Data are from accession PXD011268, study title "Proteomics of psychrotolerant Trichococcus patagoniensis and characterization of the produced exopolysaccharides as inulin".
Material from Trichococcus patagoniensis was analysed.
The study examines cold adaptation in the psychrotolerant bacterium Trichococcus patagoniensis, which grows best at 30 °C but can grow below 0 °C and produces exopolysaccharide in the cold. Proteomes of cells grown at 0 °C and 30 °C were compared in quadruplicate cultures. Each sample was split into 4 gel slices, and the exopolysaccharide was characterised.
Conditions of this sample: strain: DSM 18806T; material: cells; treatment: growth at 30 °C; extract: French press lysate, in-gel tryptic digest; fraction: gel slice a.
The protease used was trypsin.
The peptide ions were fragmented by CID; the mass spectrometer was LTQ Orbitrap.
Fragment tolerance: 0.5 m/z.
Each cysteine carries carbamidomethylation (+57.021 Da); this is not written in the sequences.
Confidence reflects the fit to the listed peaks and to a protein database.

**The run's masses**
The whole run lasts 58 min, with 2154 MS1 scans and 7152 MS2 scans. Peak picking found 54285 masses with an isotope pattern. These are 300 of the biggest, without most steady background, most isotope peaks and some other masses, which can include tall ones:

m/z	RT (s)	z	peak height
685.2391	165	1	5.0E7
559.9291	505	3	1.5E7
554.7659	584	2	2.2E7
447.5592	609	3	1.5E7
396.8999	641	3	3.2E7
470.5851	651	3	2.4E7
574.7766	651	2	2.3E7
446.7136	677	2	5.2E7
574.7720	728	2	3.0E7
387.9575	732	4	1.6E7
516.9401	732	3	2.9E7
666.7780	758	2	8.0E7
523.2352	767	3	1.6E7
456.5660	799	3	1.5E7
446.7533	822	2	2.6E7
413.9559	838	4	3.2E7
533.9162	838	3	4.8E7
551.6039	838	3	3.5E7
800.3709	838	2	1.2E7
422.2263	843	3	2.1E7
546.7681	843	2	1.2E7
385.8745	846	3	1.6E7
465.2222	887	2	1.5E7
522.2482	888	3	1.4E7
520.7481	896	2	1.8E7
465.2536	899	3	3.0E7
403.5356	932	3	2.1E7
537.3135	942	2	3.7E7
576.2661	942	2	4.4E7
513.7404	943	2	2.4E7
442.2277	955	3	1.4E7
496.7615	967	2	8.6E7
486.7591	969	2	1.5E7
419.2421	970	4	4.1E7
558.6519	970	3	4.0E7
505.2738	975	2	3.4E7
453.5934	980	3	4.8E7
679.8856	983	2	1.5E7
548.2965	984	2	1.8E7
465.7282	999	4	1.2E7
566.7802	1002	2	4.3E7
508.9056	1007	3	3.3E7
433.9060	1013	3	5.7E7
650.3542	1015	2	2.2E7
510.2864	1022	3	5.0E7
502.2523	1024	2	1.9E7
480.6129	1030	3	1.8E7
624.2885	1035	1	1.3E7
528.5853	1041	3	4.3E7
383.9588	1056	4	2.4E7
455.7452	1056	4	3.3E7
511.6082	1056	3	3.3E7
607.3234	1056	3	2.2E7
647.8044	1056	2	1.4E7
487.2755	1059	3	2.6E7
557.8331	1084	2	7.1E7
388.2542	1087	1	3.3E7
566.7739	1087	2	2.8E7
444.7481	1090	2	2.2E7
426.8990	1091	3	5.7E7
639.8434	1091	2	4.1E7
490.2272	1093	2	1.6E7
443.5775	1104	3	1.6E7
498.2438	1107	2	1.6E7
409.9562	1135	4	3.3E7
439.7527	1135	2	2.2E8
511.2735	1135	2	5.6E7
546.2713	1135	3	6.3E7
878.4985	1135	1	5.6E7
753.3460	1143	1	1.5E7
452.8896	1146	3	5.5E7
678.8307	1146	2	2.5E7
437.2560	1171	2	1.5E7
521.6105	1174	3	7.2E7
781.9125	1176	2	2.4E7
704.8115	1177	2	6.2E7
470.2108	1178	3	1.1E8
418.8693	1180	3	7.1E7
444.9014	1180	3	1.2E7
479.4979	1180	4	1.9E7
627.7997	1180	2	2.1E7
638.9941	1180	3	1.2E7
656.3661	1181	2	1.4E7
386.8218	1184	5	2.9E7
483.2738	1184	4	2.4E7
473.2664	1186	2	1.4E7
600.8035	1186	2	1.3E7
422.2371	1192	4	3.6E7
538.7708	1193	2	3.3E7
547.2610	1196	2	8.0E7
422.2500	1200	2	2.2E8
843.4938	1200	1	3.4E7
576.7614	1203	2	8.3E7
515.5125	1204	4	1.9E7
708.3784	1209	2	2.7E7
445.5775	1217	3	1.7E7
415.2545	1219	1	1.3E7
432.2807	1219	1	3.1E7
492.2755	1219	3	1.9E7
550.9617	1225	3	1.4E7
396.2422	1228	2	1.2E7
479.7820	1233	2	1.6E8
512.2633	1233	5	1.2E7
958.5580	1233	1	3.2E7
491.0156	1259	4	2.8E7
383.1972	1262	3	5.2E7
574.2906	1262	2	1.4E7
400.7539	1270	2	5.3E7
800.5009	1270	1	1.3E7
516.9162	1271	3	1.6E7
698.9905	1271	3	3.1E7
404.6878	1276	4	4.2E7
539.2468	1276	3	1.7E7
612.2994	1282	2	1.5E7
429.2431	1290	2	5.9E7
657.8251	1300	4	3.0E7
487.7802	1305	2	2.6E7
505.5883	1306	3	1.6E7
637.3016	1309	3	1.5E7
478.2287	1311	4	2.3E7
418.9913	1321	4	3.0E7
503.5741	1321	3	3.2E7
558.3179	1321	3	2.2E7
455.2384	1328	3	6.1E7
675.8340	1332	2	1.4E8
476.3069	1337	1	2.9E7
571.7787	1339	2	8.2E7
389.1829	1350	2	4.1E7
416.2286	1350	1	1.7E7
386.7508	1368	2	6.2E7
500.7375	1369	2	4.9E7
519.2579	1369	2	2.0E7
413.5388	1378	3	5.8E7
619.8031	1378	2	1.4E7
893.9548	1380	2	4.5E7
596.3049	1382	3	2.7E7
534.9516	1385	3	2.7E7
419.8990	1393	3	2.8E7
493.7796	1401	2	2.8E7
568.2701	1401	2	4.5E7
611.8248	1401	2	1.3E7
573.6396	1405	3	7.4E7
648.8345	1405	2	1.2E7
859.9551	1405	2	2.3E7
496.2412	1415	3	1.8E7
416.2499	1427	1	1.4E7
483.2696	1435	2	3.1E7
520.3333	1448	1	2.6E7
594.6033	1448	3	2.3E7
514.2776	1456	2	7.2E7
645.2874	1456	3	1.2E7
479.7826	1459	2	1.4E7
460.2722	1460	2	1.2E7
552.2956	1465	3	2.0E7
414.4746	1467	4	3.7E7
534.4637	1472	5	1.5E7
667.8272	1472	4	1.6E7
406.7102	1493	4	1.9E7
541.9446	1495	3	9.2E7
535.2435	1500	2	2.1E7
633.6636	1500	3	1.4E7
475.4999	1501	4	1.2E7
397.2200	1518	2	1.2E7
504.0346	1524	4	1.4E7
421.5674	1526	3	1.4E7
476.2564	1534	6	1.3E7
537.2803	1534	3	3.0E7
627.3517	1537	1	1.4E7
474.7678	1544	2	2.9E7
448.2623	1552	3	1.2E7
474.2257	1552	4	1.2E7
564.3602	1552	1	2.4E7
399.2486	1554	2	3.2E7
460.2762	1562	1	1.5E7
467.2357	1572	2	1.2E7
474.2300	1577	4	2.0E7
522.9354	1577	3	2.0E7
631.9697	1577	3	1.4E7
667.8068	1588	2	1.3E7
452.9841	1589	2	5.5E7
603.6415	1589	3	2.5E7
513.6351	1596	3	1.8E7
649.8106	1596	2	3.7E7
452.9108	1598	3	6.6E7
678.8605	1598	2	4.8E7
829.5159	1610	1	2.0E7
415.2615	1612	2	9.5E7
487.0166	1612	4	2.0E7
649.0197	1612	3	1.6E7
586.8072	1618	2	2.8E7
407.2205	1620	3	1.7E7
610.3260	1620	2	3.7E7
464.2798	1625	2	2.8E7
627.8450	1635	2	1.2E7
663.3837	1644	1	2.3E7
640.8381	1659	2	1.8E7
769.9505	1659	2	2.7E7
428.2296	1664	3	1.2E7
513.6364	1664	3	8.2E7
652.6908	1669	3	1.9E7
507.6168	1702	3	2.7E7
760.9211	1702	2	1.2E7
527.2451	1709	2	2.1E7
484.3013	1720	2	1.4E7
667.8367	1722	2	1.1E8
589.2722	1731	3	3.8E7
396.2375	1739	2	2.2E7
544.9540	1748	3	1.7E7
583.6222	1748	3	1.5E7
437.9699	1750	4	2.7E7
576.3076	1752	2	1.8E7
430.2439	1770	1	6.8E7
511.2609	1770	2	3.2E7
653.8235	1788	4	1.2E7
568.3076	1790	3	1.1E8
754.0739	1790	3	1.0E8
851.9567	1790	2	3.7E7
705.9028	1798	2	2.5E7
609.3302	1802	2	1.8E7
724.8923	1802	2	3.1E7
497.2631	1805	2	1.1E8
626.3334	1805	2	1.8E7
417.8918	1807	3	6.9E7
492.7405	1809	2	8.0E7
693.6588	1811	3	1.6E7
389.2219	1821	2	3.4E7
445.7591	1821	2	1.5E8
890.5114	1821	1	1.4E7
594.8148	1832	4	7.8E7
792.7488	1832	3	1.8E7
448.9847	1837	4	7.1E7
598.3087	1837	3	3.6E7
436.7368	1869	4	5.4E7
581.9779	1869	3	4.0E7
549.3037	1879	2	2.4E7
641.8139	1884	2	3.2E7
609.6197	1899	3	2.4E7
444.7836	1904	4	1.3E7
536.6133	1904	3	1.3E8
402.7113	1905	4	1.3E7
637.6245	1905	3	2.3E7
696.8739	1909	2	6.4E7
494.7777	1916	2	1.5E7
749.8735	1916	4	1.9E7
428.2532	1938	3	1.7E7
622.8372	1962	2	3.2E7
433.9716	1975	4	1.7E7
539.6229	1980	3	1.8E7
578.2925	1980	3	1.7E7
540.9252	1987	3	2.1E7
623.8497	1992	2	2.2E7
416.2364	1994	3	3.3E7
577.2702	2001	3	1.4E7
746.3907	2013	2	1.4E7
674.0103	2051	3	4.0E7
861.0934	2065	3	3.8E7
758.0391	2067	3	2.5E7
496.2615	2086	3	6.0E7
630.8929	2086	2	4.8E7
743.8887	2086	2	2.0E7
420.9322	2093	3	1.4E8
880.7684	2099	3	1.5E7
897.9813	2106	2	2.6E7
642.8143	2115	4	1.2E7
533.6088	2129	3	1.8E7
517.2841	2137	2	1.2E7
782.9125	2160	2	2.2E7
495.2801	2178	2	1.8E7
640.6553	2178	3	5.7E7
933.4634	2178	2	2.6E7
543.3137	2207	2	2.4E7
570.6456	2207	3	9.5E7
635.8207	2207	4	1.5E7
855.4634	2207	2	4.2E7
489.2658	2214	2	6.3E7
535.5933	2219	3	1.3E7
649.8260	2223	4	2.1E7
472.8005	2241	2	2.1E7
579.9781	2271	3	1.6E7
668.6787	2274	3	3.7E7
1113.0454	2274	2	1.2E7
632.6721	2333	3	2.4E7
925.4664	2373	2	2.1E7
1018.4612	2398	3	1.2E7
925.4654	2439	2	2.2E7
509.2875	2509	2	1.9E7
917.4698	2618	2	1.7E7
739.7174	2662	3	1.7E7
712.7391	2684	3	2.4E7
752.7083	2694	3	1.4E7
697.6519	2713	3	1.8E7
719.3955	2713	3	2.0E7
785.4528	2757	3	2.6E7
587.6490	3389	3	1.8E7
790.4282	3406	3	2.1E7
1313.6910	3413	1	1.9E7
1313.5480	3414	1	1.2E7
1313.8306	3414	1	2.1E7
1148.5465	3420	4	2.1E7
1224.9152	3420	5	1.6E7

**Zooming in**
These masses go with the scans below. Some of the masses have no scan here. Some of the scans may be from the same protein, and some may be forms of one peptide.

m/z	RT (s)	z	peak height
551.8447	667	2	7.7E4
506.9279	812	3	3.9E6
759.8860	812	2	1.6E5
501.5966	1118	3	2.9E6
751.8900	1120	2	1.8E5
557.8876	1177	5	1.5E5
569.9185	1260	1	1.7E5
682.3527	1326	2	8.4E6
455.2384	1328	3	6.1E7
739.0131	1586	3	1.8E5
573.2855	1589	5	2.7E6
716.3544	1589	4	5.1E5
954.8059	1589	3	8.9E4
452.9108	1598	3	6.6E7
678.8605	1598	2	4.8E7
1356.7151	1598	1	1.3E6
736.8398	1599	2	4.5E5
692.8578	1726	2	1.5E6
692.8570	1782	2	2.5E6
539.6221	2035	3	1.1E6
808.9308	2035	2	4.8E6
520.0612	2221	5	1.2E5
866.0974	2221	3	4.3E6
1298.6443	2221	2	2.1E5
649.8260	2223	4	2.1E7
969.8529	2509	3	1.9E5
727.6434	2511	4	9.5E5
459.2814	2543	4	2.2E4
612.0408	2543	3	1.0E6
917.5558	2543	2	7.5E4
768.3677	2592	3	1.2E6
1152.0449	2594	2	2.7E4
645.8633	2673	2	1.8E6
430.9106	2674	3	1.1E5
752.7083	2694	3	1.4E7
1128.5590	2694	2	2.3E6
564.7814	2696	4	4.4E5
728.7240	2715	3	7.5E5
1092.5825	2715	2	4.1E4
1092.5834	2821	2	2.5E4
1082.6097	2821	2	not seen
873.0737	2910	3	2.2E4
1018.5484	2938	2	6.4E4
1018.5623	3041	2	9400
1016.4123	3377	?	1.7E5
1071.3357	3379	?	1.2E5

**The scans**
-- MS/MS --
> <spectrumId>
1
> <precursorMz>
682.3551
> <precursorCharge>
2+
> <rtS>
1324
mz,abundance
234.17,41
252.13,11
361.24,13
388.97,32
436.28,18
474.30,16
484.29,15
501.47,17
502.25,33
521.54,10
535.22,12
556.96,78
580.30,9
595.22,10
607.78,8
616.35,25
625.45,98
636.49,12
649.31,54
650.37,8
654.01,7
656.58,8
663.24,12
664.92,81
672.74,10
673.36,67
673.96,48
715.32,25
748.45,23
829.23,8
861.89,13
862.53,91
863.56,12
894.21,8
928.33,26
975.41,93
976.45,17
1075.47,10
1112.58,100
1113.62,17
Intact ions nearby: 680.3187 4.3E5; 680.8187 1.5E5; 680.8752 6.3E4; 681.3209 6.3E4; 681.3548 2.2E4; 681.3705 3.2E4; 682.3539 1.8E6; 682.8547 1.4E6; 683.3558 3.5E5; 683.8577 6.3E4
Candidate sequences: {"GGHHLNVNVFNR": "99%"}
Source protein: Formate acetyltransferase (C8U37_10827, A0A2T5IKY9)
Peak assignments:
| m/z | ion |
|---|---|
| 436.28 | y3 |
| 535.22 | y4 |
| 649.31 | y5 |
| 748.45 | y6 |
| 862.53 | y7 |
| 975.41 | y8 |
| 1112.58 | y9 |
| 556.96 | y9^2 |
| 625.45 | y10^2 |
| 654.01 | y11^2 |
| 252.13 | b3 |
| 388.97 | b4 |
| 502.25 | b5 |
| 616.35 | b6 |
| 715.32 | b7 |
| 829.23 | b8 |
| 928.33 | b9 |
| 1075.47 | b10 |
| 234.17 | b3-H2O |
| 484.29 | b5-H2O |
| 361.24 | a4 |
| 474.30 | a5 |
| 673.36 | p-H2O^2 |
| 650.37 | y5 13C |
| 863.56 | y7 13C |
| 976.45 | y8 13C |
| 1113.62 | y9 13C |

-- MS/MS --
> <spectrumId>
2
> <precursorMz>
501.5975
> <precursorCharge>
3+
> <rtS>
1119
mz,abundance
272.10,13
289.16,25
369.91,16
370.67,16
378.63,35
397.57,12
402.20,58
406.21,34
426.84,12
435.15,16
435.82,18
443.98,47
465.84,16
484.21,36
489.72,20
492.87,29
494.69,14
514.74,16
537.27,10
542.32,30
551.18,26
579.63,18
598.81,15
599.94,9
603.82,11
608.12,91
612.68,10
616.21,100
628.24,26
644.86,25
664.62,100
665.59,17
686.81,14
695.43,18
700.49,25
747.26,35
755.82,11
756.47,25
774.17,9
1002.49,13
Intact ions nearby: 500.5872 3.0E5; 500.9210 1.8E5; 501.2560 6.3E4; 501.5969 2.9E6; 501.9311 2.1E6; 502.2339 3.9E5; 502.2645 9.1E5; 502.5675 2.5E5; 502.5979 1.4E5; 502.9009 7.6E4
Candidate sequences: {"LTREQQMDVINR": "99%"}
Source protein: Formate acetyltransferase (C8U37_10827, A0A2T5IKY9)
Peak assignments:
| m/z | ion |
|---|---|
| 289.16 | y2 |
| 402.20 | y3 |
| 616.21 | y5 |
| 747.26 | y6 |
| 644.86 | y10^2 |
| 695.43 | y11^2 |
| 628.24 | b5 |
| 756.47 | b6 |
| 378.63 | b6^2 |
| 443.98 | b7^2 |
| 1002.49 | b8 |
| 551.18 | b9^2 |
| 608.12 | b10^2 |
| 664.62 | b11^2 |
| 272.10 | y2-NH3 |
| 484.21 | y4-NH3 |
| 435.15 | b7-H2O^2 |
| 492.87 | b8-H2O^2 |
| 542.32 | b9-H2O^2 |
| 598.81 | b10-H2O^2 |

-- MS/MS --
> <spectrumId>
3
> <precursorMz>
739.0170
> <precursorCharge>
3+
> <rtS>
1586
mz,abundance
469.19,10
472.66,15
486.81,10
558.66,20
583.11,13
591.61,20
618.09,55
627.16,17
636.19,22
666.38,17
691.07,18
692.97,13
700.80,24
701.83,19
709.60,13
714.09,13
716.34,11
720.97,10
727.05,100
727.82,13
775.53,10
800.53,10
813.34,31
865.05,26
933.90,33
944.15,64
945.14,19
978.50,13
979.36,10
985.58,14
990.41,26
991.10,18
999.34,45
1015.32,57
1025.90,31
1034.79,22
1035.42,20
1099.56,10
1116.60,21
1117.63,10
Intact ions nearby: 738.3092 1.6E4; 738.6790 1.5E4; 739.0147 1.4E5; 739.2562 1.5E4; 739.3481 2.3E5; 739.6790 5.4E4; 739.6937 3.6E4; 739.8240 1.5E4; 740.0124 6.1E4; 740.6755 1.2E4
Candidate sequences: {"EEEVQKENLTAMM[Oxidation]DGYIAK": "98%"}
Source protein: Formate acetyltransferase (C8U37_10827, A0A2T5IKY9)
Peak assignments:
| m/z | ion |
|---|---|
| 666.38 | y6 |
| 813.34 | y7 |
| 944.15 | y8 |
| 472.66 | y8^2 |
| 1015.32 | y9 |
| 1116.60 | y10 |
| 558.66 | y10^2 |
| 865.05 | y15^2 |
| 1099.56 | b9 |
| 636.19 | b11^2 |
| 775.53 | b13^2 |
| 999.34 | b17^2 |
| 469.19 | b4-H2O |
| 692.97 | b12-H2O^2 |
| 933.90 | b16-H2O^2 |
| 990.41 | b17-H2O^2 |
| 1025.90 | b18-H2O^2 |
| 945.14 | y8 13C |
| 1117.63 | y10 13C |

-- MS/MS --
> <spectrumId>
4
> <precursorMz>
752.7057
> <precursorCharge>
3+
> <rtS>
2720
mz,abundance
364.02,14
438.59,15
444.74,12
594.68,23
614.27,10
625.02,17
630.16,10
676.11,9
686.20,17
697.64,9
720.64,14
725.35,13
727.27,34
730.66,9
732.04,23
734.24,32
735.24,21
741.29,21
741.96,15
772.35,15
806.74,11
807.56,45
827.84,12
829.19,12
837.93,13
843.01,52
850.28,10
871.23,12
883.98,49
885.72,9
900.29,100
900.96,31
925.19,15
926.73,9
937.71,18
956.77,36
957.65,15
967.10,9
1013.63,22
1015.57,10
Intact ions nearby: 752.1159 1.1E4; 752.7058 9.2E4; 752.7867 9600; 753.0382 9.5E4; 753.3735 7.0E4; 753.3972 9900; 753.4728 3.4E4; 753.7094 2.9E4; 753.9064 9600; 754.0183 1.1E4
Candidate sequences: {"ETLLDAMDHPENYPQLTIR": "90%"}
Source protein: Formate acetyltransferase (C8U37_10827, A0A2T5IKY9)
Peak assignments:
| m/z | ion |
|---|---|
| 727.27 | y6 |
| 741.96 | y12^2 |
| 807.56 | y13^2 |
| 843.01 | y14^2 |
| 900.29 | y15^2 |
| 956.77 | y16^2 |
| 1013.63 | y17^2 |

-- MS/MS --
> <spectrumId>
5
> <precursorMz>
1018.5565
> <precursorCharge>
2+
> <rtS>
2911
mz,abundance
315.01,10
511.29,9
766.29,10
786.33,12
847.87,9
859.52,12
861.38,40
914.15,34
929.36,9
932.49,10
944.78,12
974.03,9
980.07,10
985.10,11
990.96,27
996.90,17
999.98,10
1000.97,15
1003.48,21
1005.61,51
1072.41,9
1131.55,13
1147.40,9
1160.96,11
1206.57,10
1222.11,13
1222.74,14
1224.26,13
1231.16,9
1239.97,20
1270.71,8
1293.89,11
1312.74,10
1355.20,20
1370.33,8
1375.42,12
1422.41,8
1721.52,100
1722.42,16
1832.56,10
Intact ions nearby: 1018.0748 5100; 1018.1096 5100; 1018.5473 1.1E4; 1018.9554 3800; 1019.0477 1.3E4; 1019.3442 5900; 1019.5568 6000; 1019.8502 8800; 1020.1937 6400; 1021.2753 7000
Candidate sequences: {"NSIPTTSILT[Formyl]ITSNVVYGK": "25%", "NSIPTTSILTIT[Formyl]SNVVYGK": "10%", "something unlisted": "65%"}
Same sequence; the site is what is uncertain.
Source protein: Formate acetyltransferase (C8U37_10827, A0A2T5IKY9), if the peptide is right
Peak assignments for the leading candidate:
| m/z | ion |
|---|---|
| 766.29 | y7 |
| 1222.74 | y11 |
| 1422.41 | y13 |
| 1721.52 | y16 |
| 861.38 | y16^2 |
| 315.01 | b3 |
| 1270.71 | b12 |
| 786.33 | a8 |
| 1722.42 | y16 13C |

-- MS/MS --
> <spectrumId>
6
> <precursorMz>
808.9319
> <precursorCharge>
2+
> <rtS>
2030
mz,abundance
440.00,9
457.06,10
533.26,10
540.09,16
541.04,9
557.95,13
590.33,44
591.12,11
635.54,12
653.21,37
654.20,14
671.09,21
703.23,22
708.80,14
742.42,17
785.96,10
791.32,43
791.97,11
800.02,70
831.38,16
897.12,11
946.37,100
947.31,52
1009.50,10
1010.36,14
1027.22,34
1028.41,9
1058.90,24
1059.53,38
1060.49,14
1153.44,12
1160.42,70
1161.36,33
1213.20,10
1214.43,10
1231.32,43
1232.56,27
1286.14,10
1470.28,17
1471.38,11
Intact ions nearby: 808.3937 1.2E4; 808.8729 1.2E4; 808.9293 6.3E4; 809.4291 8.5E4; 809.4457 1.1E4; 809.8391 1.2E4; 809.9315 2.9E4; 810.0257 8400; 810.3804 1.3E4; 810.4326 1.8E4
Candidate sequences: {"LSNAATIDQLGSDLAK": "99%"}
Source protein: DhaL domain-containing protein (C8U37_12628, A0A2T5IAE7)
Peak assignments:
| m/z | ion |
|---|---|
| 533.26 | y5 |
| 590.33 | y6 |
| 703.23 | y7 |
| 831.38 | y8 |
| 946.37 | y9 |
| 1059.53 | y10 |
| 1160.42 | y11 |
| 1231.32 | y12 |
| 708.80 | y14^2 |
| 457.06 | b5 |
| 557.95 | b6 |
| 671.09 | b7 |
| 1027.22 | b10 |
| 440.00 | b5-NH3 |
| 540.09 | b6-H2O |
| 653.21 | b7-H2O |
| 897.12 | b9-NH3 |
| 1009.50 | b10-H2O |
| 1010.36 | b10-NH3 |
| 1153.44 | b12-H2O |
| 800.02 | p-H2O^2 |
| 947.31 | y9 13C |
| 1028.41 | b10 13C |
| 1060.49 | y10 13C |
| 1161.36 | y11 13C |

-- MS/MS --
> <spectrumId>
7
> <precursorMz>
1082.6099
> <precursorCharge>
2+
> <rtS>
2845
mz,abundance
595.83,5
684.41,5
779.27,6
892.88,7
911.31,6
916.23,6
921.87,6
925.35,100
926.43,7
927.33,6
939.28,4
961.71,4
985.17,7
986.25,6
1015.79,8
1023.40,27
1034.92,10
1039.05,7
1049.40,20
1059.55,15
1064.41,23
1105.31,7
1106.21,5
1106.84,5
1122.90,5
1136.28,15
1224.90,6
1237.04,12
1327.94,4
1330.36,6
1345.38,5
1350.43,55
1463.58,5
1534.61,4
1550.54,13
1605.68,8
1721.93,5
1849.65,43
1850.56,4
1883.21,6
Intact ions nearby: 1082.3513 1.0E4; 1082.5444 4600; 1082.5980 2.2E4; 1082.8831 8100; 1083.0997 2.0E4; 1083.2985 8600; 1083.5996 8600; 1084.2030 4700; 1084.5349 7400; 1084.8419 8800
Candidate sequences: {"NSIPTTSILTITS[Formyl]NVVYGKK": "25%", "NSIPTTSILTIT[Formyl]SNVVYGKK": "10%", "something unlisted": "65%"}
Same sequence; the site is what is uncertain.
Source protein: Formate acetyltransferase (C8U37_10827, A0A2T5IKY9), if the peptide is right
Peak assignments for the leading candidate:
| m/z | ion |
|---|---|
| 1023.40 | y9 |
| 1136.28 | y10 |
| 1350.43 | y12 |
| 1463.58 | y13 |
| 1550.54 | y14 |
| 1849.65 | y17 |
| 925.35 | y17^2 |
| 916.23 | y17-H2O^2 |
| 595.83 | b6-H2O |
| 1850.56 | y17 13C |

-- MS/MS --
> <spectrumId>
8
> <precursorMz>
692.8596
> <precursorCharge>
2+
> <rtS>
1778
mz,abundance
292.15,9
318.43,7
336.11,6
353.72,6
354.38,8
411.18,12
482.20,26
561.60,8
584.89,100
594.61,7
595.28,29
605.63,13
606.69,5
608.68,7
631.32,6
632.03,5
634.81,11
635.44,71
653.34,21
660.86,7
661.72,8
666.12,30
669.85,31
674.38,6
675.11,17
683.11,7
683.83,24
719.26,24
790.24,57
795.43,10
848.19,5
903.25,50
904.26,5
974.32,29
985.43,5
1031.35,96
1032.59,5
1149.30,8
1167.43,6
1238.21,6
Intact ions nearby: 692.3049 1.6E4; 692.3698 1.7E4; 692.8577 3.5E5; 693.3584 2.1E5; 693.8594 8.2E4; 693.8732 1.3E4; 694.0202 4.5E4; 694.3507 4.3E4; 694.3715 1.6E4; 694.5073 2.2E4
Candidate sequences: {"DTHGALASLS[Formyl]SVAK": "40%", "DTHGALASLSS[Formyl]VAK": "40%", "DTHGALAS[Formyl]LSSVAK": "10%"}
Same sequence; the site is what is uncertain.
Source protein: Formate acetyltransferase (C8U37_10827, A0A2T5IKY9)
Peak assignments for the leading candidate:
| m/z | ion |
|---|---|
| 632.03 | y6 |
| 719.26 | y7 |
| 790.24 | y8 |
| 903.25 | y9 |
| 974.32 | y10 |
| 1031.35 | y11 |
| 584.89 | y12^2 |
| 635.44 | y13^2 |
| 411.18 | b4 |
| 482.20 | b5 |
| 595.28 | b6 |
| 666.12 | b7 |
| 1167.43 | b12 |
| 336.11 | b3-H2O |
| 848.19 | b9-H2O |
| 1149.30 | b12-H2O |
| 683.83 | p-H2O^2 |
| 904.26 | y9 13C |

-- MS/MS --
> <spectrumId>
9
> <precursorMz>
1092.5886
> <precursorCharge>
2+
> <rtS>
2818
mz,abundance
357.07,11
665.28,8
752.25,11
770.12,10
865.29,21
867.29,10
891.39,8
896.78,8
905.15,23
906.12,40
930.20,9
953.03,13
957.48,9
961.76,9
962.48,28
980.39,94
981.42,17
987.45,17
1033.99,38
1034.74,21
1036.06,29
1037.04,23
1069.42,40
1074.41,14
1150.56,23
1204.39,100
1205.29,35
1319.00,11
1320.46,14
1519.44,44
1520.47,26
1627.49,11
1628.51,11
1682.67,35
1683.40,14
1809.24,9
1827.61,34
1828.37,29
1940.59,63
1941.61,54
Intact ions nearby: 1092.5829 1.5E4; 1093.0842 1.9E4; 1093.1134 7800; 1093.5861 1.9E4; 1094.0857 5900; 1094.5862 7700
Candidate sequences: {"IPYKYSLDGIS[Formyl]NTFSIIPK": "35%", "IPYKYSLDGISNT[Formyl]FSIIPK": "30%", "IPYKYSLDGISNTFS[Formyl]IIPK": "20%", "something unlisted": "15%"}
Same sequence; the site is what is uncertain.
Source protein: Formate acetyltransferase (C8U37_10827, A0A2T5IKY9)
Peak assignments for the leading candidate:
| m/z | ion |
|---|---|
| 357.07 | y3 |
| 1204.39 | y11 |
| 1519.44 | y14 |
| 1682.67 | y15 |
| 906.12 | y16^2 |
| 987.45 | y17^2 |
| 1036.06 | y18^2 |
| 665.28 | b5 |
| 752.25 | b6 |
| 865.29 | b7 |
| 980.39 | b8 |
| 1150.56 | b10 |
| 1627.49 | b14 |
| 1827.61 | b16 |
| 1940.59 | b17 |
| 896.78 | y16-H2O^2 |
| 962.48 | b8-H2O or b17-NH3^2 |
| 981.42 | b8 13C |
| 1205.29 | y11 13C |
| 1520.47 | y14 13C |
| 1628.51 | b14 13C |
| 1941.61 | b17 13C |

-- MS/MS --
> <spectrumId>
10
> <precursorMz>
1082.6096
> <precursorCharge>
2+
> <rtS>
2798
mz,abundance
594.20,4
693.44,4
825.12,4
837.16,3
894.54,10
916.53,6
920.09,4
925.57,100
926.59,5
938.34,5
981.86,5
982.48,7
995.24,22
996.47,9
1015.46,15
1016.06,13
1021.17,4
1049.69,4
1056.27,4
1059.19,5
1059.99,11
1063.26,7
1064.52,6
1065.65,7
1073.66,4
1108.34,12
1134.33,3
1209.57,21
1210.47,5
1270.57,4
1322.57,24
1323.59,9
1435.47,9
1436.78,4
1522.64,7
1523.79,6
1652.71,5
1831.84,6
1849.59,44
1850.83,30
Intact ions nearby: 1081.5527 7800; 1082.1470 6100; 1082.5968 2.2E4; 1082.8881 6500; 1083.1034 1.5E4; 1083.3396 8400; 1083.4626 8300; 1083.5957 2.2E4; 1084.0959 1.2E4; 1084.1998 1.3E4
Candidate sequences: {"NSIPT[Formyl]TSILTITSNVVYGKK": "35%", "NSIPTT[Formyl]SILTITSNVVYGKK": "35%", "NSIPTTS[Formyl]ILTITSNVVYGKK": "15%"}
Same sequence; the site is what is uncertain.
Source protein: Formate acetyltransferase (C8U37_10827, A0A2T5IKY9)
Peak assignments for the leading candidate:
| m/z | ion |
|---|---|
| 594.20 | y5 |
| 693.44 | y6 |
| 894.54 | y8 |
| 995.24 | y9 |
| 1108.34 | y10 |
| 1209.57 | y11 |
| 1322.57 | y12 |
| 1435.47 | y13 |
| 1522.64 | y14 |
| 1849.59 | y17 |
| 925.57 | y17^2 |
| 981.86 | y18^2 |
| 1056.27 | b10 |
| 1270.57 | b12 |
| 1831.84 | y17-H2O |
| 825.12 | b8-NH3 |
| 938.34 | b9-NH3 |
| 1652.71 | b16-NH3 |
| 1210.47 | y11 13C |
| 1323.59 | y12 13C |
| 1523.79 | y14 13C |

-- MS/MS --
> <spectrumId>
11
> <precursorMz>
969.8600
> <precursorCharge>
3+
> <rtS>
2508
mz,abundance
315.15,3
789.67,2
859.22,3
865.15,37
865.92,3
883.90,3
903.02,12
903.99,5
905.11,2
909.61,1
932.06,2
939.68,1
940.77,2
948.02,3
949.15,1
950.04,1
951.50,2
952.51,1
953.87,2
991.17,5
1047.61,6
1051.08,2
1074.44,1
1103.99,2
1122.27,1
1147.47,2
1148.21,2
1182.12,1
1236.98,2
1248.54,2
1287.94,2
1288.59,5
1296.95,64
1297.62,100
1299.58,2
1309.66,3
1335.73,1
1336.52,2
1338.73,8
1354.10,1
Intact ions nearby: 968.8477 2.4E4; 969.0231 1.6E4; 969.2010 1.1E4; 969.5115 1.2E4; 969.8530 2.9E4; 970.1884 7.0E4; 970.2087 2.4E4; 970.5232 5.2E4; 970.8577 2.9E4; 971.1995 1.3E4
Candidate sequences: {"NSIPTTSILTITSNVVYGKKTGSTPDGR": "90%"}
Source protein: Formate acetyltransferase (C8U37_10827, A0A2T5IKY9)
Peak assignments:
| m/z | ion |
|---|---|
| 883.90 | y17^2 |
| 991.17 | y19^2 |
| 1047.61 | y20^2 |
| 1103.99 | y21^2 |
| 1147.47 | y22^2 |
| 1297.62 | y25^2 |
| 865.15 | y25^3 |
| 315.15 | b3 |
| 1338.73 | b26^2 |
| 903.02 | b17^2 or y26^3 |

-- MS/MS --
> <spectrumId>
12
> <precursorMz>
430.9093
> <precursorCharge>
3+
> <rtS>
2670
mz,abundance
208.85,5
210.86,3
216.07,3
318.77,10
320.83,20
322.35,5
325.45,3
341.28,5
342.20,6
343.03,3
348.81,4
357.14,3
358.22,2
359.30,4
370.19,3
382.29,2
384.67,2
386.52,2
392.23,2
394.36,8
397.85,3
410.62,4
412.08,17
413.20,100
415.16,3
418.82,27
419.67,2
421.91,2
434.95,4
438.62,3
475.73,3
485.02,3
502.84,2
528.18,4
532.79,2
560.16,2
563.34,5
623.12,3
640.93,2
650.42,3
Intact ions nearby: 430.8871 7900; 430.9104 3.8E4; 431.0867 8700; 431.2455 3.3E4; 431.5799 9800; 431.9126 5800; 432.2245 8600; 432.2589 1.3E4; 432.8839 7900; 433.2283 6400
Candidate sequences: {"GNSGVILSQLFR": "90%"}
Source protein: DhaL domain-containing protein (C8U37_12628, A0A2T5IAE7)
Peak assignments:
| m/z | ion |
|---|---|
| 563.34 | y4 |
| 650.42 | y5 |
| 382.29 | y6^2 |
| 415.16 | b5 |
| 528.18 | b6 |
| 320.83 | b7^2 |

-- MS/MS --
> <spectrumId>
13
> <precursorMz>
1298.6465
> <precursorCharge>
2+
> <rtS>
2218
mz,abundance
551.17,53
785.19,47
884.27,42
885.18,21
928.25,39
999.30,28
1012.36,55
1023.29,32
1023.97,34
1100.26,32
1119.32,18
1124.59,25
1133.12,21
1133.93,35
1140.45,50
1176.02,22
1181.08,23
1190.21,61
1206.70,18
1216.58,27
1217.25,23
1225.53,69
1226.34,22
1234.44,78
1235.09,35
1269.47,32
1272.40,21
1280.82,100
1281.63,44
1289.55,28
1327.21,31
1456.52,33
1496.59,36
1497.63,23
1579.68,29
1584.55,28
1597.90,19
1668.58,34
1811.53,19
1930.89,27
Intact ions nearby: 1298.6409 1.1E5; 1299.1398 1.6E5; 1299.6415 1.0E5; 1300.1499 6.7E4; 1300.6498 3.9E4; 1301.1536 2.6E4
Candidate sequences: {"ALGREEEVQKENLTAMMDGYIAK": "99%"}
Source protein: Formate acetyltransferase (C8U37_10827, A0A2T5IKY9)
Peak assignments:
| m/z | ion |
|---|---|
| 551.17 | y5 |
| 928.25 | y8 |
| 999.30 | y9 |
| 1100.26 | y10 |
| 1456.52 | y13 |
| 1584.55 | y14 |
| 1206.70 | y21^2 |
| 785.19 | b7 |
| 884.27 | b8 |
| 1012.36 | b9 |
| 1140.45 | b10 |
| 1269.47 | b11 |
| 1496.59 | b13 |
| 1668.58 | b15 |
| 1930.89 | b17 |
| 1023.29 | b18^2 |
| 1225.53 | b22^2 |
| 1579.68 | b14-H2O |
| 1124.59 | b20-H2O^2 |
| 1181.08 | b21-H2O^2 |
| 1216.58 | b22-H2O^2 |
| 1289.55 | p-H2O^2 |
| 885.18 | b8 13C |
| 1497.63 | b13 13C |

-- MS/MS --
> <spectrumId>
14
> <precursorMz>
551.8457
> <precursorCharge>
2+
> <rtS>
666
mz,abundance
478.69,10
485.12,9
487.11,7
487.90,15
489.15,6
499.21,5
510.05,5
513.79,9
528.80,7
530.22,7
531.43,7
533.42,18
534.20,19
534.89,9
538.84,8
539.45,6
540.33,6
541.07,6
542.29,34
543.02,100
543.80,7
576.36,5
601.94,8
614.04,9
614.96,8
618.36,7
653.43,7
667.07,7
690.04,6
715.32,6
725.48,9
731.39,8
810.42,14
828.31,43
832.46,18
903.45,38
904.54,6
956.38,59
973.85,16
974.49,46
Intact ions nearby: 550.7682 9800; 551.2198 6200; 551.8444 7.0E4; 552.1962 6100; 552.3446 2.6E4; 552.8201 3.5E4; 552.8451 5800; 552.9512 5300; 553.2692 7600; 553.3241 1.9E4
Candidate sequences: {"KAATIETLKK": "99%"}
Source protein: DhaL domain-containing protein (C8U37_12628, A0A2T5IAE7)
Peak assignments:
| m/z | ion |
|---|---|
| 489.15 | y4 |
| 618.36 | y5 |
| 731.39 | y6 |
| 832.46 | y7 |
| 903.45 | y8 |
| 974.49 | y9 |
| 487.90 | y9^2 |
| 485.12 | b5 |
| 614.04 | b6 |
| 715.32 | b7 |
| 828.31 | b8 |
| 956.38 | b9 |
| 810.42 | b8-H2O |
| 478.69 | b9^2 or y9-H2O^2 |
| 543.02 | p-H2O^2 |
| 904.54 | y8 13C |

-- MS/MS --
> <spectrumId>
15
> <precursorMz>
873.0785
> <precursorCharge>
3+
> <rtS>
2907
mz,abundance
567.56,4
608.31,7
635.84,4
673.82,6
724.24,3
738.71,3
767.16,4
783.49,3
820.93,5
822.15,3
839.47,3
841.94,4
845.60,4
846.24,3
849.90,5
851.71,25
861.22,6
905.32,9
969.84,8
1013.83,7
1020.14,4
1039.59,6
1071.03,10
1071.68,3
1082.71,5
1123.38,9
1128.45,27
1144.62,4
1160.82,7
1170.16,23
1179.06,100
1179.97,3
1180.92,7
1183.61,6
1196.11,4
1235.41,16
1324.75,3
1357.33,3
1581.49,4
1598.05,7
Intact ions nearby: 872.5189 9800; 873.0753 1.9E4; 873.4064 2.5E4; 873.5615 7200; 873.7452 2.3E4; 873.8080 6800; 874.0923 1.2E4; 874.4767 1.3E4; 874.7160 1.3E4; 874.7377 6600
Candidate sequences: {"M[Oxidation]ITDDSEIVTIIFGEDSDEKESK": "99%"}
Source protein: DhaL domain-containing protein (C8U37_12628, A0A2T5IAE7)
Peak assignments:
| m/z | ion |
|---|---|
| 1123.38 | y10 |
| 635.84 | y11^2 |
| 905.32 | y16^2 |
| 969.84 | y17^2 |
| 1071.03 | y19^2 |
| 1179.06 | y21^2 |
| 1235.41 | y22^2 |
| 1170.16 | y21-H2O^2 |
| 1183.61 | b21-H2O^2 |
| 1128.45 | y20^2 or b20^2 |

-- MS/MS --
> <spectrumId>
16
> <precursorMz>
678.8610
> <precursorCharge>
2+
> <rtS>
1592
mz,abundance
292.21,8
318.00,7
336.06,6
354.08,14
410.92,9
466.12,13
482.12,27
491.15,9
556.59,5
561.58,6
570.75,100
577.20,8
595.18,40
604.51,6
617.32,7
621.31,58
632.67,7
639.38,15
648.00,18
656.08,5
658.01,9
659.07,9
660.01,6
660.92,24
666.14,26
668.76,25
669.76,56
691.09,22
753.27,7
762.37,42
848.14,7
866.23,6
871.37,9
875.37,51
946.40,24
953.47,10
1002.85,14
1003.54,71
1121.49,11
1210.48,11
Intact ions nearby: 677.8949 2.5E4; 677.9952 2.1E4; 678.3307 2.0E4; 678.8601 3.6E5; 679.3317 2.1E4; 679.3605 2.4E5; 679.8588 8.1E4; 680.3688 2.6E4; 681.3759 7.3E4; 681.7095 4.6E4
Candidate sequences: {"DTHGALASLSSVAK": "99%"}
Source protein: Formate acetyltransferase (C8U37_10827, A0A2T5IKY9)
Peak assignments:
| m/z | ion |
|---|---|
| 491.15 | y5 |
| 691.09 | y7 |
| 762.37 | y8 |
| 875.37 | y9 |
| 946.40 | y10 |
| 1003.54 | y11 |
| 570.75 | y12^2 |
| 621.31 | y13^2 |
| 354.08 | b3 |
| 410.92 | b4 |
| 482.12 | b5 |
| 595.18 | b6 |
| 666.14 | b7 |
| 753.27 | b8 |
| 866.23 | b9 |
| 953.47 | b10 |
| 1210.48 | b13 |
| 336.06 | b3-H2O |
| 577.20 | b6-H2O |
| 648.00 | b7-H2O |
| 848.14 | b9-H2O |
| 1121.49 | b12-H2O |
| 669.76 | p-H2O^2 |

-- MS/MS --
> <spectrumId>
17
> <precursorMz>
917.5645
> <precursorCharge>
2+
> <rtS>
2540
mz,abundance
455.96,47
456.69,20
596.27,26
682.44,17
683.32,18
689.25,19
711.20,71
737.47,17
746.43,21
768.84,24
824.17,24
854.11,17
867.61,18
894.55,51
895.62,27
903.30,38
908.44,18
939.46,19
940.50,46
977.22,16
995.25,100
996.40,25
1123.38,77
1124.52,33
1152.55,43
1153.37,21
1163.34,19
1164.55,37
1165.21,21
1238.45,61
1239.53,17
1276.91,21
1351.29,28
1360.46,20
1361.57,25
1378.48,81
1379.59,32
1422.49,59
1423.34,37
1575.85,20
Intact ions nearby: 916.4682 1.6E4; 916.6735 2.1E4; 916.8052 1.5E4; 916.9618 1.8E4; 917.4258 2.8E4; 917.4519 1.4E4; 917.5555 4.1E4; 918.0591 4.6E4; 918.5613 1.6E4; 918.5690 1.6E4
Candidate sequences: {"VAQIALDKTPDLLPVLK": "99%"}
Source protein: DhaL domain-containing protein (C8U37_12628, A0A2T5IAE7)
Peak assignments:
| m/z | ion |
|---|---|
| 455.96 | y4 |
| 682.44 | y6 |
| 894.55 | y8 |
| 995.25 | y9 |
| 1123.38 | y10 |
| 1238.45 | y11 |
| 1422.49 | y13 |
| 596.27 | b6 |
| 711.20 | b7 |
| 940.50 | b9 |
| 1152.55 | b11 |
| 1378.48 | b13 |
| 1360.46 | b13-H2O |
| 1361.57 | b13-NH3 |
| 683.32 | a7 |
| 908.44 | p-H2O^2 |
| 895.62 | y8 13C |
| 996.40 | y9 13C |
| 1124.52 | y10 13C |
| 1153.37 | b11 13C |
| 1239.53 | y11 13C |
| 1379.59 | b13 13C |
| 1423.34 | y13 13C |

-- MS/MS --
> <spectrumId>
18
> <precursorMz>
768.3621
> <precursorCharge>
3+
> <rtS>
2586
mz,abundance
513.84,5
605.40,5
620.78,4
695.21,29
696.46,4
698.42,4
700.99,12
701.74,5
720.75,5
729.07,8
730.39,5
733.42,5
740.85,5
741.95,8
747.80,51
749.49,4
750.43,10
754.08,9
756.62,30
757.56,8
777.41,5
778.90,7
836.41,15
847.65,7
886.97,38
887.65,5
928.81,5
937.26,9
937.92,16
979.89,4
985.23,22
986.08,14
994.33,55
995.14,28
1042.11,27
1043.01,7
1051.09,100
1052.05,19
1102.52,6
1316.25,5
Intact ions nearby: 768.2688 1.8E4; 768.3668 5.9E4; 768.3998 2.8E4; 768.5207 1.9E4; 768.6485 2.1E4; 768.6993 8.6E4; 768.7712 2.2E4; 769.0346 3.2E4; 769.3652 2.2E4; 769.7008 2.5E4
Candidate sequences: {"TTLNTTDFAEAFSHGVETAYK": "90%"}
Source protein: DhaL domain-containing protein (C8U37_12628, A0A2T5IAE7)
Peak assignments:
| m/z | ion |
|---|---|
| 605.40 | y11^2 |
| 778.90 | y14^2 |
| 836.41 | y15^2 |
| 886.97 | y16^2 |
| 937.92 | y17^2 |
| 994.33 | y18^2 |
| 1051.09 | y19^2 |
| 749.49 | y7-H2O |
| 750.43 | y7-NH3 |
| 1042.11 | y19-H2O^2 |
| 695.21 | y19-H2O^3 |
| 730.39 | b7-NH3 |

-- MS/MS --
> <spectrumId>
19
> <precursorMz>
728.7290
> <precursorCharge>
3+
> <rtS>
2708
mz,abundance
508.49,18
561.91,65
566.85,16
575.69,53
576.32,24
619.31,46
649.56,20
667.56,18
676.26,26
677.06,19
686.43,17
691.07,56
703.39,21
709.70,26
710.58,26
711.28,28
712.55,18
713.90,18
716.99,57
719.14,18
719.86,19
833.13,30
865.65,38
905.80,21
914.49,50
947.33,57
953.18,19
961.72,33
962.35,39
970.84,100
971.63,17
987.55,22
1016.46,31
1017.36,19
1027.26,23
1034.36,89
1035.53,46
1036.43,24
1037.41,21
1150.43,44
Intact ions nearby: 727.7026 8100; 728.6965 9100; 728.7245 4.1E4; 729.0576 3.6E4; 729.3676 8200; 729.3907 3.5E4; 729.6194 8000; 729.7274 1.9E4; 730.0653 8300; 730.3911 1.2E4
Candidate sequences: {"IPYKYSLDGISNT[Formyl]FSIIPK": "50%", "IPYKYSLDGISNTFS[Formyl]IIPK": "40%", "something unlisted": "10%"}
Same sequence; the site is what is uncertain.
Source protein: Formate acetyltransferase (C8U37_10827, A0A2T5IKY9)
Peak assignments for the leading candidate:
| m/z | ion |
|---|---|
| 947.33 | y8 |
| 1034.36 | y9 |
| 716.99 | y13^2 |
| 987.55 | y17^2 |
| 691.07 | y18^3 |
| 1150.43 | b10 |
| 575.69 | b10^2 |
| 619.31 | b11^2 |
| 676.26 | b12^2 |
| 914.49 | b16^2 |
| 970.84 | b17^2 |
| 566.85 | b10-H2O^2 |
| 1035.53 | y9 13C |

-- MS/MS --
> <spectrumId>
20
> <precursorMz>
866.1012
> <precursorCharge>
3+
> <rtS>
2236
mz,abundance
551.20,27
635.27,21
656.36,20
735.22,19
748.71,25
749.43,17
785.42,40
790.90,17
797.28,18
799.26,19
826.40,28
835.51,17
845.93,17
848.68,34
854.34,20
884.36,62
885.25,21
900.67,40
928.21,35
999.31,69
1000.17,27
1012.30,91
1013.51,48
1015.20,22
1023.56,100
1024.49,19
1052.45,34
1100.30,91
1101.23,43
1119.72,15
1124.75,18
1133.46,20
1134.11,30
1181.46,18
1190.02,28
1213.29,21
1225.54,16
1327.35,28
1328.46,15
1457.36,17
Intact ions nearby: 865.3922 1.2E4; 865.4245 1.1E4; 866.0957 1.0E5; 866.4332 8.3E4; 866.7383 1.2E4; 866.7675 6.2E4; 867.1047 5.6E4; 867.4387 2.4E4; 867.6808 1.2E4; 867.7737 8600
The same neutral mass as scan 13, in a different charge state and at about the same time. The peaks in common include that scan's b8, b9, b18^2, b22^2, y5, y8, y9 and y10.
Candidate sequences: {"ALGREEEVQKENLTAMMDGYIAK": "99%"}
Source protein: Formate acetyltransferase (C8U37_10827, A0A2T5IKY9)
Peak assignments:
| m/z | ion |
|---|---|
| 551.20 | y5 |
| 797.28 | y7 |
| 928.21 | y8 |
| 999.31 | y9 |
| 1100.30 | y10 |
| 1213.29 | y11 |
| 1327.35 | y12 |
| 884.36 | b8 |
| 1012.30 | b9 |
| 635.27 | b11^2 |
| 748.71 | b13^2 |
| 799.26 | b14^2 |
| 900.67 | b16^2 |
| 1023.56 | b18^2 |
| 1052.45 | b19^2 |
| 1133.46 | b20^2 |
| 1190.02 | b21^2 |
| 1225.54 | b22^2 |
| 785.42 | b7 or y20^3 |
| 885.25 | b8 13C |
| 1000.17 | y9 13C |
| 1101.23 | y10 13C |
| 1328.46 | y12 13C |

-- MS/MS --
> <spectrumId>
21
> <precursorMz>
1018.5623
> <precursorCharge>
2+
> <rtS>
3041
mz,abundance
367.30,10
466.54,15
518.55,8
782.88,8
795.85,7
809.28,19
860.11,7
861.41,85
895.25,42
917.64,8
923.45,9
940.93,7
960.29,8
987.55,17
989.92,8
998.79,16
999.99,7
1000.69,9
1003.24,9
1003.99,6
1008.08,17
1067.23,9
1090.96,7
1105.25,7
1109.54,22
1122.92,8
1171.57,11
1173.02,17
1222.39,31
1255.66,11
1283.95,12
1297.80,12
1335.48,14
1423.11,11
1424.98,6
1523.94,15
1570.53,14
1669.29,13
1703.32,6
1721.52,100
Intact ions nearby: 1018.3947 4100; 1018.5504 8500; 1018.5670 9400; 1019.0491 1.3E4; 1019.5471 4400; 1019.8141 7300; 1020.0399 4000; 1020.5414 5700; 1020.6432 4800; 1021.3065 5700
Candidate sequences: {"NSIPTTSILTITS[Formyl]NVVYGK": "50%", "NSIPTTSILTIT[Formyl]SNVVYGK": "35%", "something unlisted": "15%"}
Same sequence; the site is what is uncertain.
Source protein: Formate acetyltransferase (C8U37_10827, A0A2T5IKY9)
Peak assignments for the leading candidate:
| m/z | ion |
|---|---|
| 367.30 | y3 |
| 895.25 | y8 |
| 1008.08 | y9 |
| 1109.54 | y10 |
| 1222.39 | y11 |
| 1335.48 | y12 |
| 1523.94 | y14 |
| 1721.52 | y16 |
| 861.41 | y16^2 |
| 917.64 | y17^2 |
| 1570.53 | b15 |

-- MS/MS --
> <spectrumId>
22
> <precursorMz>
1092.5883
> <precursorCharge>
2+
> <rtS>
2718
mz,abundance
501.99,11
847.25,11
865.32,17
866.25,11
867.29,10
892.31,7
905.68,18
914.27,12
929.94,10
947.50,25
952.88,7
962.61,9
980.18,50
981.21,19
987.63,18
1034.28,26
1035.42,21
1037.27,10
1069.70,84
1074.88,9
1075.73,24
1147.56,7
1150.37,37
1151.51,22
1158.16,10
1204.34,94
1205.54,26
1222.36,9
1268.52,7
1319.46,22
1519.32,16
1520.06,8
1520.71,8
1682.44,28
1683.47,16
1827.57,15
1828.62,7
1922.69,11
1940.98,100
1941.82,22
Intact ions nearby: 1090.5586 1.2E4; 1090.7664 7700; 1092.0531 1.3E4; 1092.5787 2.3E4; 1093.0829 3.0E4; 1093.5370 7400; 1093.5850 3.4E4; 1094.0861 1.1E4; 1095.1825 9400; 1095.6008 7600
Candidate sequences: {"IPYKYSLDGISNTFS[Formyl]IIPK": "50%", "IPYKYSLDGISNT[Formyl]FSIIPK": "30%", "something unlisted": "20%"}
Same sequence; the site is what is uncertain.
Source protein: Formate acetyltransferase (C8U37_10827, A0A2T5IKY9), if the peptide is right
Peak assignments for the leading candidate:
| m/z | ion |
|---|---|
| 947.50 | y8 |
| 1034.28 | y9 |
| 1147.56 | y10 |
| 1204.34 | y11 |
| 1319.46 | y12 |
| 1519.32 | y14 |
| 1682.44 | y15 |
| 987.63 | y17^2 |
| 501.99 | b4 |
| 865.32 | b7 |
| 980.18 | b8 |
| 1037.27 | b9 |
| 1150.37 | b10 |
| 1827.57 | b16 |
| 914.27 | b16^2 |
| 1940.98 | b17 |
| 847.25 | b7-H2O |
| 1922.69 | b17-H2O |
| 866.25 | b7 13C |
| 981.21 | b8 13C |
| 1035.42 | y9 13C |
| 1151.51 | b10 13C |
| 1205.54 | y11 13C |
| 1683.47 | y15 13C |
| 1828.62 | b16 13C |
| 1941.82 | b17 13C |

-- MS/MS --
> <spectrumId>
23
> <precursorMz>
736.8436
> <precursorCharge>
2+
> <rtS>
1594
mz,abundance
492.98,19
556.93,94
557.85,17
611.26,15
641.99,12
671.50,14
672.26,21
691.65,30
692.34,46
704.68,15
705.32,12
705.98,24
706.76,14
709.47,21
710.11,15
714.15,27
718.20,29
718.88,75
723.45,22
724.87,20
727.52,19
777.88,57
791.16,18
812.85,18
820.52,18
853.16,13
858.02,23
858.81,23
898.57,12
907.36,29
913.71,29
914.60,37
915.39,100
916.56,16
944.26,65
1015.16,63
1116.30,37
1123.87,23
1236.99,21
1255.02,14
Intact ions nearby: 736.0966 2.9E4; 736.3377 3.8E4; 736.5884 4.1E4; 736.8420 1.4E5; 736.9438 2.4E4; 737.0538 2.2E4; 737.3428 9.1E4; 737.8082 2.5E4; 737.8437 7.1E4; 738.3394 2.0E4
Compared with scan 3, the neutral mass is about 742.36 Da lighter. The peaks in common include that scan's y8, y9 and y10.
Candidate sequences: {"ENLTAMM[Oxidation]DGYIAK": "65%", "ENLTAM[Oxidation]MDGYIAK": "20%"}
Same sequence; the site is what is uncertain.
Source protein: Formate acetyltransferase (C8U37_10827, A0A2T5IKY9)
Peak assignments for the leading candidate:
| m/z | ion |
|---|---|
| 944.26 | y8 |
| 1015.16 | y9 |
| 1116.30 | y10 |
| 672.26 | y12^2 |
| 641.99 | b6-H2O |
| 727.52 | p-H2O^2 |

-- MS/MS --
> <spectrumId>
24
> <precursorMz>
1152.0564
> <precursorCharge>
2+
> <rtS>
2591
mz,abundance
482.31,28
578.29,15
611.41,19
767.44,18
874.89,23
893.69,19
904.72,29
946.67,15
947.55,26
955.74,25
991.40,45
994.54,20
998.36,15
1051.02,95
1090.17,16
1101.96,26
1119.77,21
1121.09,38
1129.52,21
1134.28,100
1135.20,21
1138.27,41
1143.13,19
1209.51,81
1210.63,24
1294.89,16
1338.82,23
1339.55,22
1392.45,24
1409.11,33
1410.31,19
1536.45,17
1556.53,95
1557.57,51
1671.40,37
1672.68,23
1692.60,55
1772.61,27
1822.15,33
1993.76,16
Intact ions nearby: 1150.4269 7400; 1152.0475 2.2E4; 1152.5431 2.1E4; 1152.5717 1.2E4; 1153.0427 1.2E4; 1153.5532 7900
Candidate sequences: {"TTLNTTDFAEAFSHGVETAYK": "99%"}
Source protein: DhaL domain-containing protein (C8U37_12628, A0A2T5IAE7)
Peak assignments:
| m/z | ion |
|---|---|
| 482.31 | y4 |
| 611.41 | y5 |
| 767.44 | y7 |
| 991.40 | y9 |
| 1138.27 | y10 |
| 1209.51 | y11 |
| 1338.82 | y12 |
| 1556.53 | y14 |
| 1671.40 | y15 |
| 1772.61 | y16 |
| 994.54 | y18^2 |
| 1051.02 | y19^2 |
| 1101.96 | y20^2 |
| 1536.45 | b14 |
| 1692.60 | b16 |
| 1993.76 | b19 |
| 1392.45 | y13-NH3 |
| 947.55 | b9-H2O |
| 1143.13 | p-H2O^2 |
| 1210.63 | y11 13C |
| 1557.57 | y14 13C |

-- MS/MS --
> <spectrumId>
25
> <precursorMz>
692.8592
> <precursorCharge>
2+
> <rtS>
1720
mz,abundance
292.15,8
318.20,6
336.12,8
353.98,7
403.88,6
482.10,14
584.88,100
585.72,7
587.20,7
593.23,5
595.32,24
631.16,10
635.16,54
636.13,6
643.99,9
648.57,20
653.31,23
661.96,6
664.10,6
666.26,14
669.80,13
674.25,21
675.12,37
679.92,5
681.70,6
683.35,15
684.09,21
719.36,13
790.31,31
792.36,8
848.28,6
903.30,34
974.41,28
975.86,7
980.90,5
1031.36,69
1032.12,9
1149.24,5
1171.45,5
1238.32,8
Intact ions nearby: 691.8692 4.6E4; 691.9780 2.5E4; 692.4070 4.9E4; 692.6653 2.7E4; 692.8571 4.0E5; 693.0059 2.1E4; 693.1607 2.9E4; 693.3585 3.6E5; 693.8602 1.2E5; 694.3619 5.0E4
Candidate sequences: {"DTHGALASLS[Formyl]SVAK": "40%", "DTHGALAS[Formyl]LSSVAK": "25%", "DTHGALASLSS[Formyl]VAK": "20%"}
Same sequence; the site is what is uncertain.
Source protein: Formate acetyltransferase (C8U37_10827, A0A2T5IKY9)
Peak assignments for the leading candidate:
| m/z | ion |
|---|---|
| 719.36 | y7 |
| 790.31 | y8 |
| 903.30 | y9 |
| 974.41 | y10 |
| 1031.36 | y11 |
| 584.88 | y12^2 |
| 635.16 | y13^2 |
| 353.98 | b3 |
| 482.10 | b5 |
| 595.32 | b6 |
| 666.26 | b7 |
| 1238.32 | b13 |
| 336.12 | b3-H2O |
| 848.28 | b9-H2O |
| 1149.24 | b12-H2O |
| 684.09 | p-H2O^2 |

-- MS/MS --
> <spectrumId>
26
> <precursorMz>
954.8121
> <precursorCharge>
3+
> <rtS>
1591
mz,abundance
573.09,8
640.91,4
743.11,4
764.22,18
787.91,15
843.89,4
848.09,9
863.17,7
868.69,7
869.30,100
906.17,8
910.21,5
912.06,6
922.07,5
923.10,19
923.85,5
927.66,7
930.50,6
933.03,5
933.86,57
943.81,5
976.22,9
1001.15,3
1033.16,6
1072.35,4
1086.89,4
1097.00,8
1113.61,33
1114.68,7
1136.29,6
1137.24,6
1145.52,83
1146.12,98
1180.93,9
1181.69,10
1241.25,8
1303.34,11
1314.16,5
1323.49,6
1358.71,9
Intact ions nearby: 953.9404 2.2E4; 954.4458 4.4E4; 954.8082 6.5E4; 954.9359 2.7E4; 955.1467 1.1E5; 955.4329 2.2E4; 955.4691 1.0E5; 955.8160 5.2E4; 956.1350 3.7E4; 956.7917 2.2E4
Candidate sequences: {"AGEPFAPGANPM[Oxidation]HGRDTHGALASLSSVAK": "90%"}
Source protein: Formate acetyltransferase (C8U37_10827, A0A2T5IKY9)
Peak assignments:
| m/z | ion |
|---|---|
| 927.66 | y18^2 |
| 976.22 | y19^2 |
| 1033.16 | y20^2 |
| 1097.00 | y22^2 |
| 1145.52 | y23^2 |
| 764.22 | y23^3 |
| 1180.93 | y24^2 |
| 787.91 | y24^3 |
| 1303.34 | y26^2 |
| 869.30 | y26^3 |
| 573.09 | b6 |
| 930.50 | b18^2 |
| 1314.16 | b27-H2O^2 |
| 1358.71 | b28^2 or y27-H2O^2 |

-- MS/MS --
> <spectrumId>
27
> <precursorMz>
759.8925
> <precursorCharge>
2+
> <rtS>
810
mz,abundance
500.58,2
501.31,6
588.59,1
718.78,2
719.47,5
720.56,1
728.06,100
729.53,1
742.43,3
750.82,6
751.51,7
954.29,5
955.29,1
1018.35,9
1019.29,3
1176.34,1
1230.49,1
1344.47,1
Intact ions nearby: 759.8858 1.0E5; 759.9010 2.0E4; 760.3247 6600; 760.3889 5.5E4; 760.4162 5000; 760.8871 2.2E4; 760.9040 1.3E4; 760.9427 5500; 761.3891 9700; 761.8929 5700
Candidate sequences: {"LTREQQM[Oxidation]DVINR": "90%"}
Source protein: Formate acetyltransferase (C8U37_10827, A0A2T5IKY9)
Peak assignments:
| m/z | ion |
|---|---|
| 1018.35 | b8 |
| 1230.49 | b10 |
| 1344.47 | b11 |
| 750.82 | p-H2O^2 |

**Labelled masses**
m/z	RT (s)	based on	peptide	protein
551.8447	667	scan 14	KAATIETLKK	DhaL domain-containing protein (A0A2T5IAE7)
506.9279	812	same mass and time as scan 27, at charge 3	LTREQQM[Oxidation]DVINR	Formate acetyltransferase (A0A2T5IKY9)
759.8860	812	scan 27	LTREQQM[Oxidation]DVINR	Formate acetyltransferase (A0A2T5IKY9)
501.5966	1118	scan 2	LTREQQMDVINR	Formate acetyltransferase (A0A2T5IKY9)
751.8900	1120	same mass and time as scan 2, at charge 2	LTREQQMDVINR	Formate acetyltransferase (A0A2T5IKY9)
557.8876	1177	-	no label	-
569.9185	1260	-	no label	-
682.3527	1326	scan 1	GGHHLNVNVFNR	Formate acetyltransferase (A0A2T5IKY9)
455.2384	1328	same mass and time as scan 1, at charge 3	GGHHLNVNVFNR	Formate acetyltransferase (A0A2T5IKY9)
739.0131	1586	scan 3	EEEVQKENLTAMM[Oxidation]DGYIAK	Formate acetyltransferase (A0A2T5IKY9)
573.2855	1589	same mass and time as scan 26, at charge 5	AGEPFAPGANPM[Oxidation]HGRDTHGALASLSSVAK	Formate acetyltransferase (A0A2T5IKY9)
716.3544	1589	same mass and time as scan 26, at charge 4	AGEPFAPGANPM[Oxidation]HGRDTHGALASLSSVAK	Formate acetyltransferase (A0A2T5IKY9)
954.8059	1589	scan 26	AGEPFAPGANPM[Oxidation]HGRDTHGALASLSSVAK	Formate acetyltransferase (A0A2T5IKY9)
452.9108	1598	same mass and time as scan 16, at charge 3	DTHGALASLSSVAK	Formate acetyltransferase (A0A2T5IKY9)
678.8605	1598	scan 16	DTHGALASLSSVAK	Formate acetyltransferase (A0A2T5IKY9)
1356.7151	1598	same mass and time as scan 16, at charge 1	DTHGALASLSSVAK	Formate acetyltransferase (A0A2T5IKY9)
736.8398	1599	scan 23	ENLTAMM[Oxidation]DGYIAK (site uncertain)	Formate acetyltransferase (A0A2T5IKY9)
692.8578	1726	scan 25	DTHGALASLS[Formyl]SVAK (site uncertain)	Formate acetyltransferase (A0A2T5IKY9)
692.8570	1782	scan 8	DTHGALASLS[Formyl]SVAK (site uncertain)	Formate acetyltransferase (A0A2T5IKY9)
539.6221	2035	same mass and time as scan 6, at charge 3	LSNAATIDQLGSDLAK	DhaL domain-containing protein (A0A2T5IAE7)
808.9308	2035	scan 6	LSNAATIDQLGSDLAK	DhaL domain-containing protein (A0A2T5IAE7)
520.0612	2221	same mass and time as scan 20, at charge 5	ALGREEEVQKENLTAMMDGYIAK	Formate acetyltransferase (A0A2T5IKY9)
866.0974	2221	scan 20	ALGREEEVQKENLTAMMDGYIAK	Formate acetyltransferase (A0A2T5IKY9)
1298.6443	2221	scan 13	ALGREEEVQKENLTAMMDGYIAK	Formate acetyltransferase (A0A2T5IKY9)
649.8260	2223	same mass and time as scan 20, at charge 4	ALGREEEVQKENLTAMMDGYIAK	Formate acetyltransferase (A0A2T5IKY9)
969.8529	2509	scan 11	NSIPTTSILTITSNVVYGKKTGSTPDGR	Formate acetyltransferase (A0A2T5IKY9)
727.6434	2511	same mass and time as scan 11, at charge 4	NSIPTTSILTITSNVVYGKKTGSTPDGR	Formate acetyltransferase (A0A2T5IKY9)
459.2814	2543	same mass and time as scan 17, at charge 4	VAQIALDKTPDLLPVLK	DhaL domain-containing protein (A0A2T5IAE7)
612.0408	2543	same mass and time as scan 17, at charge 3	VAQIALDKTPDLLPVLK	DhaL domain-containing protein (A0A2T5IAE7)
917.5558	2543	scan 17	VAQIALDKTPDLLPVLK	DhaL domain-containing protein (A0A2T5IAE7)
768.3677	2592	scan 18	TTLNTTDFAEAFSHGVETAYK	DhaL domain-containing protein (A0A2T5IAE7)
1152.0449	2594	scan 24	TTLNTTDFAEAFSHGVETAYK	DhaL domain-containing protein (A0A2T5IAE7)
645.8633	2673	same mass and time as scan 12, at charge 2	GNSGVILSQLFR	DhaL domain-containing protein (A0A2T5IAE7)
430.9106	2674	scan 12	GNSGVILSQLFR	DhaL domain-containing protein (A0A2T5IAE7)
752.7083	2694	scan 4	ETLLDAMDHPENYPQLTIR	Formate acetyltransferase (A0A2T5IKY9)
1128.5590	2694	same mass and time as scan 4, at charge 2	ETLLDAMDHPENYPQLTIR	Formate acetyltransferase (A0A2T5IKY9)
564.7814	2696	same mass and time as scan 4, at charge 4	ETLLDAMDHPENYPQLTIR	Formate acetyltransferase (A0A2T5IKY9)
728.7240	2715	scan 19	IPYKYSLDGISNT[Formyl]FSIIPK (site uncertain)	Formate acetyltransferase (A0A2T5IKY9)
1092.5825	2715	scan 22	IPYKYSLDGISNTFS[Formyl]IIPK (only a guess)	Formate acetyltransferase (A0A2T5IKY9), if the peptide is right
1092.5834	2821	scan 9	IPYKYSLDGIS[Formyl]NTFSIIPK (site uncertain)	Formate acetyltransferase (A0A2T5IKY9)
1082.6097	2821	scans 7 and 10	NSIPT[Formyl]TSILTITSNVVYGKK (site uncertain)	Formate acetyltransferase (A0A2T5IKY9)
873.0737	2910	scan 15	M[Oxidation]ITDDSEIVTIIFGEDSDEKESK	DhaL domain-containing protein (A0A2T5IAE7)
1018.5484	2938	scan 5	NSIPTTSILT[Formyl]ITSNVVYGK (only a guess)	Formate acetyltransferase (A0A2T5IKY9), if the peptide is right
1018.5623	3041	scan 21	NSIPTTSILTITS[Formyl]NVVYGK (site uncertain)	Formate acetyltransferase (A0A2T5IKY9)
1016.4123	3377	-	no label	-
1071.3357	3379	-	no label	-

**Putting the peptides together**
- Scans 1, 2, 3, 4, 8, 9, 10, 11, 13, 16, 19, 20, 21, 23, 25, 26 and 27: 12 peptides of Formate acetyltransferase (C8U37_10827, A0A2T5IKY9). These scans cover residues 584-611, 613-714 and 725-736 of its 742 residues. Scans 5, 7 and 22 may belong here too.
- Scans 6, 12, 14, 15, 17, 18 and 24: 6 peptides of DhaL domain-containing protein (C8U37_12628, A0A2T5IAE7). These scans cover residues 59-74, 82-93, 103-123, 164-180 and 492-524 of its 556 residues.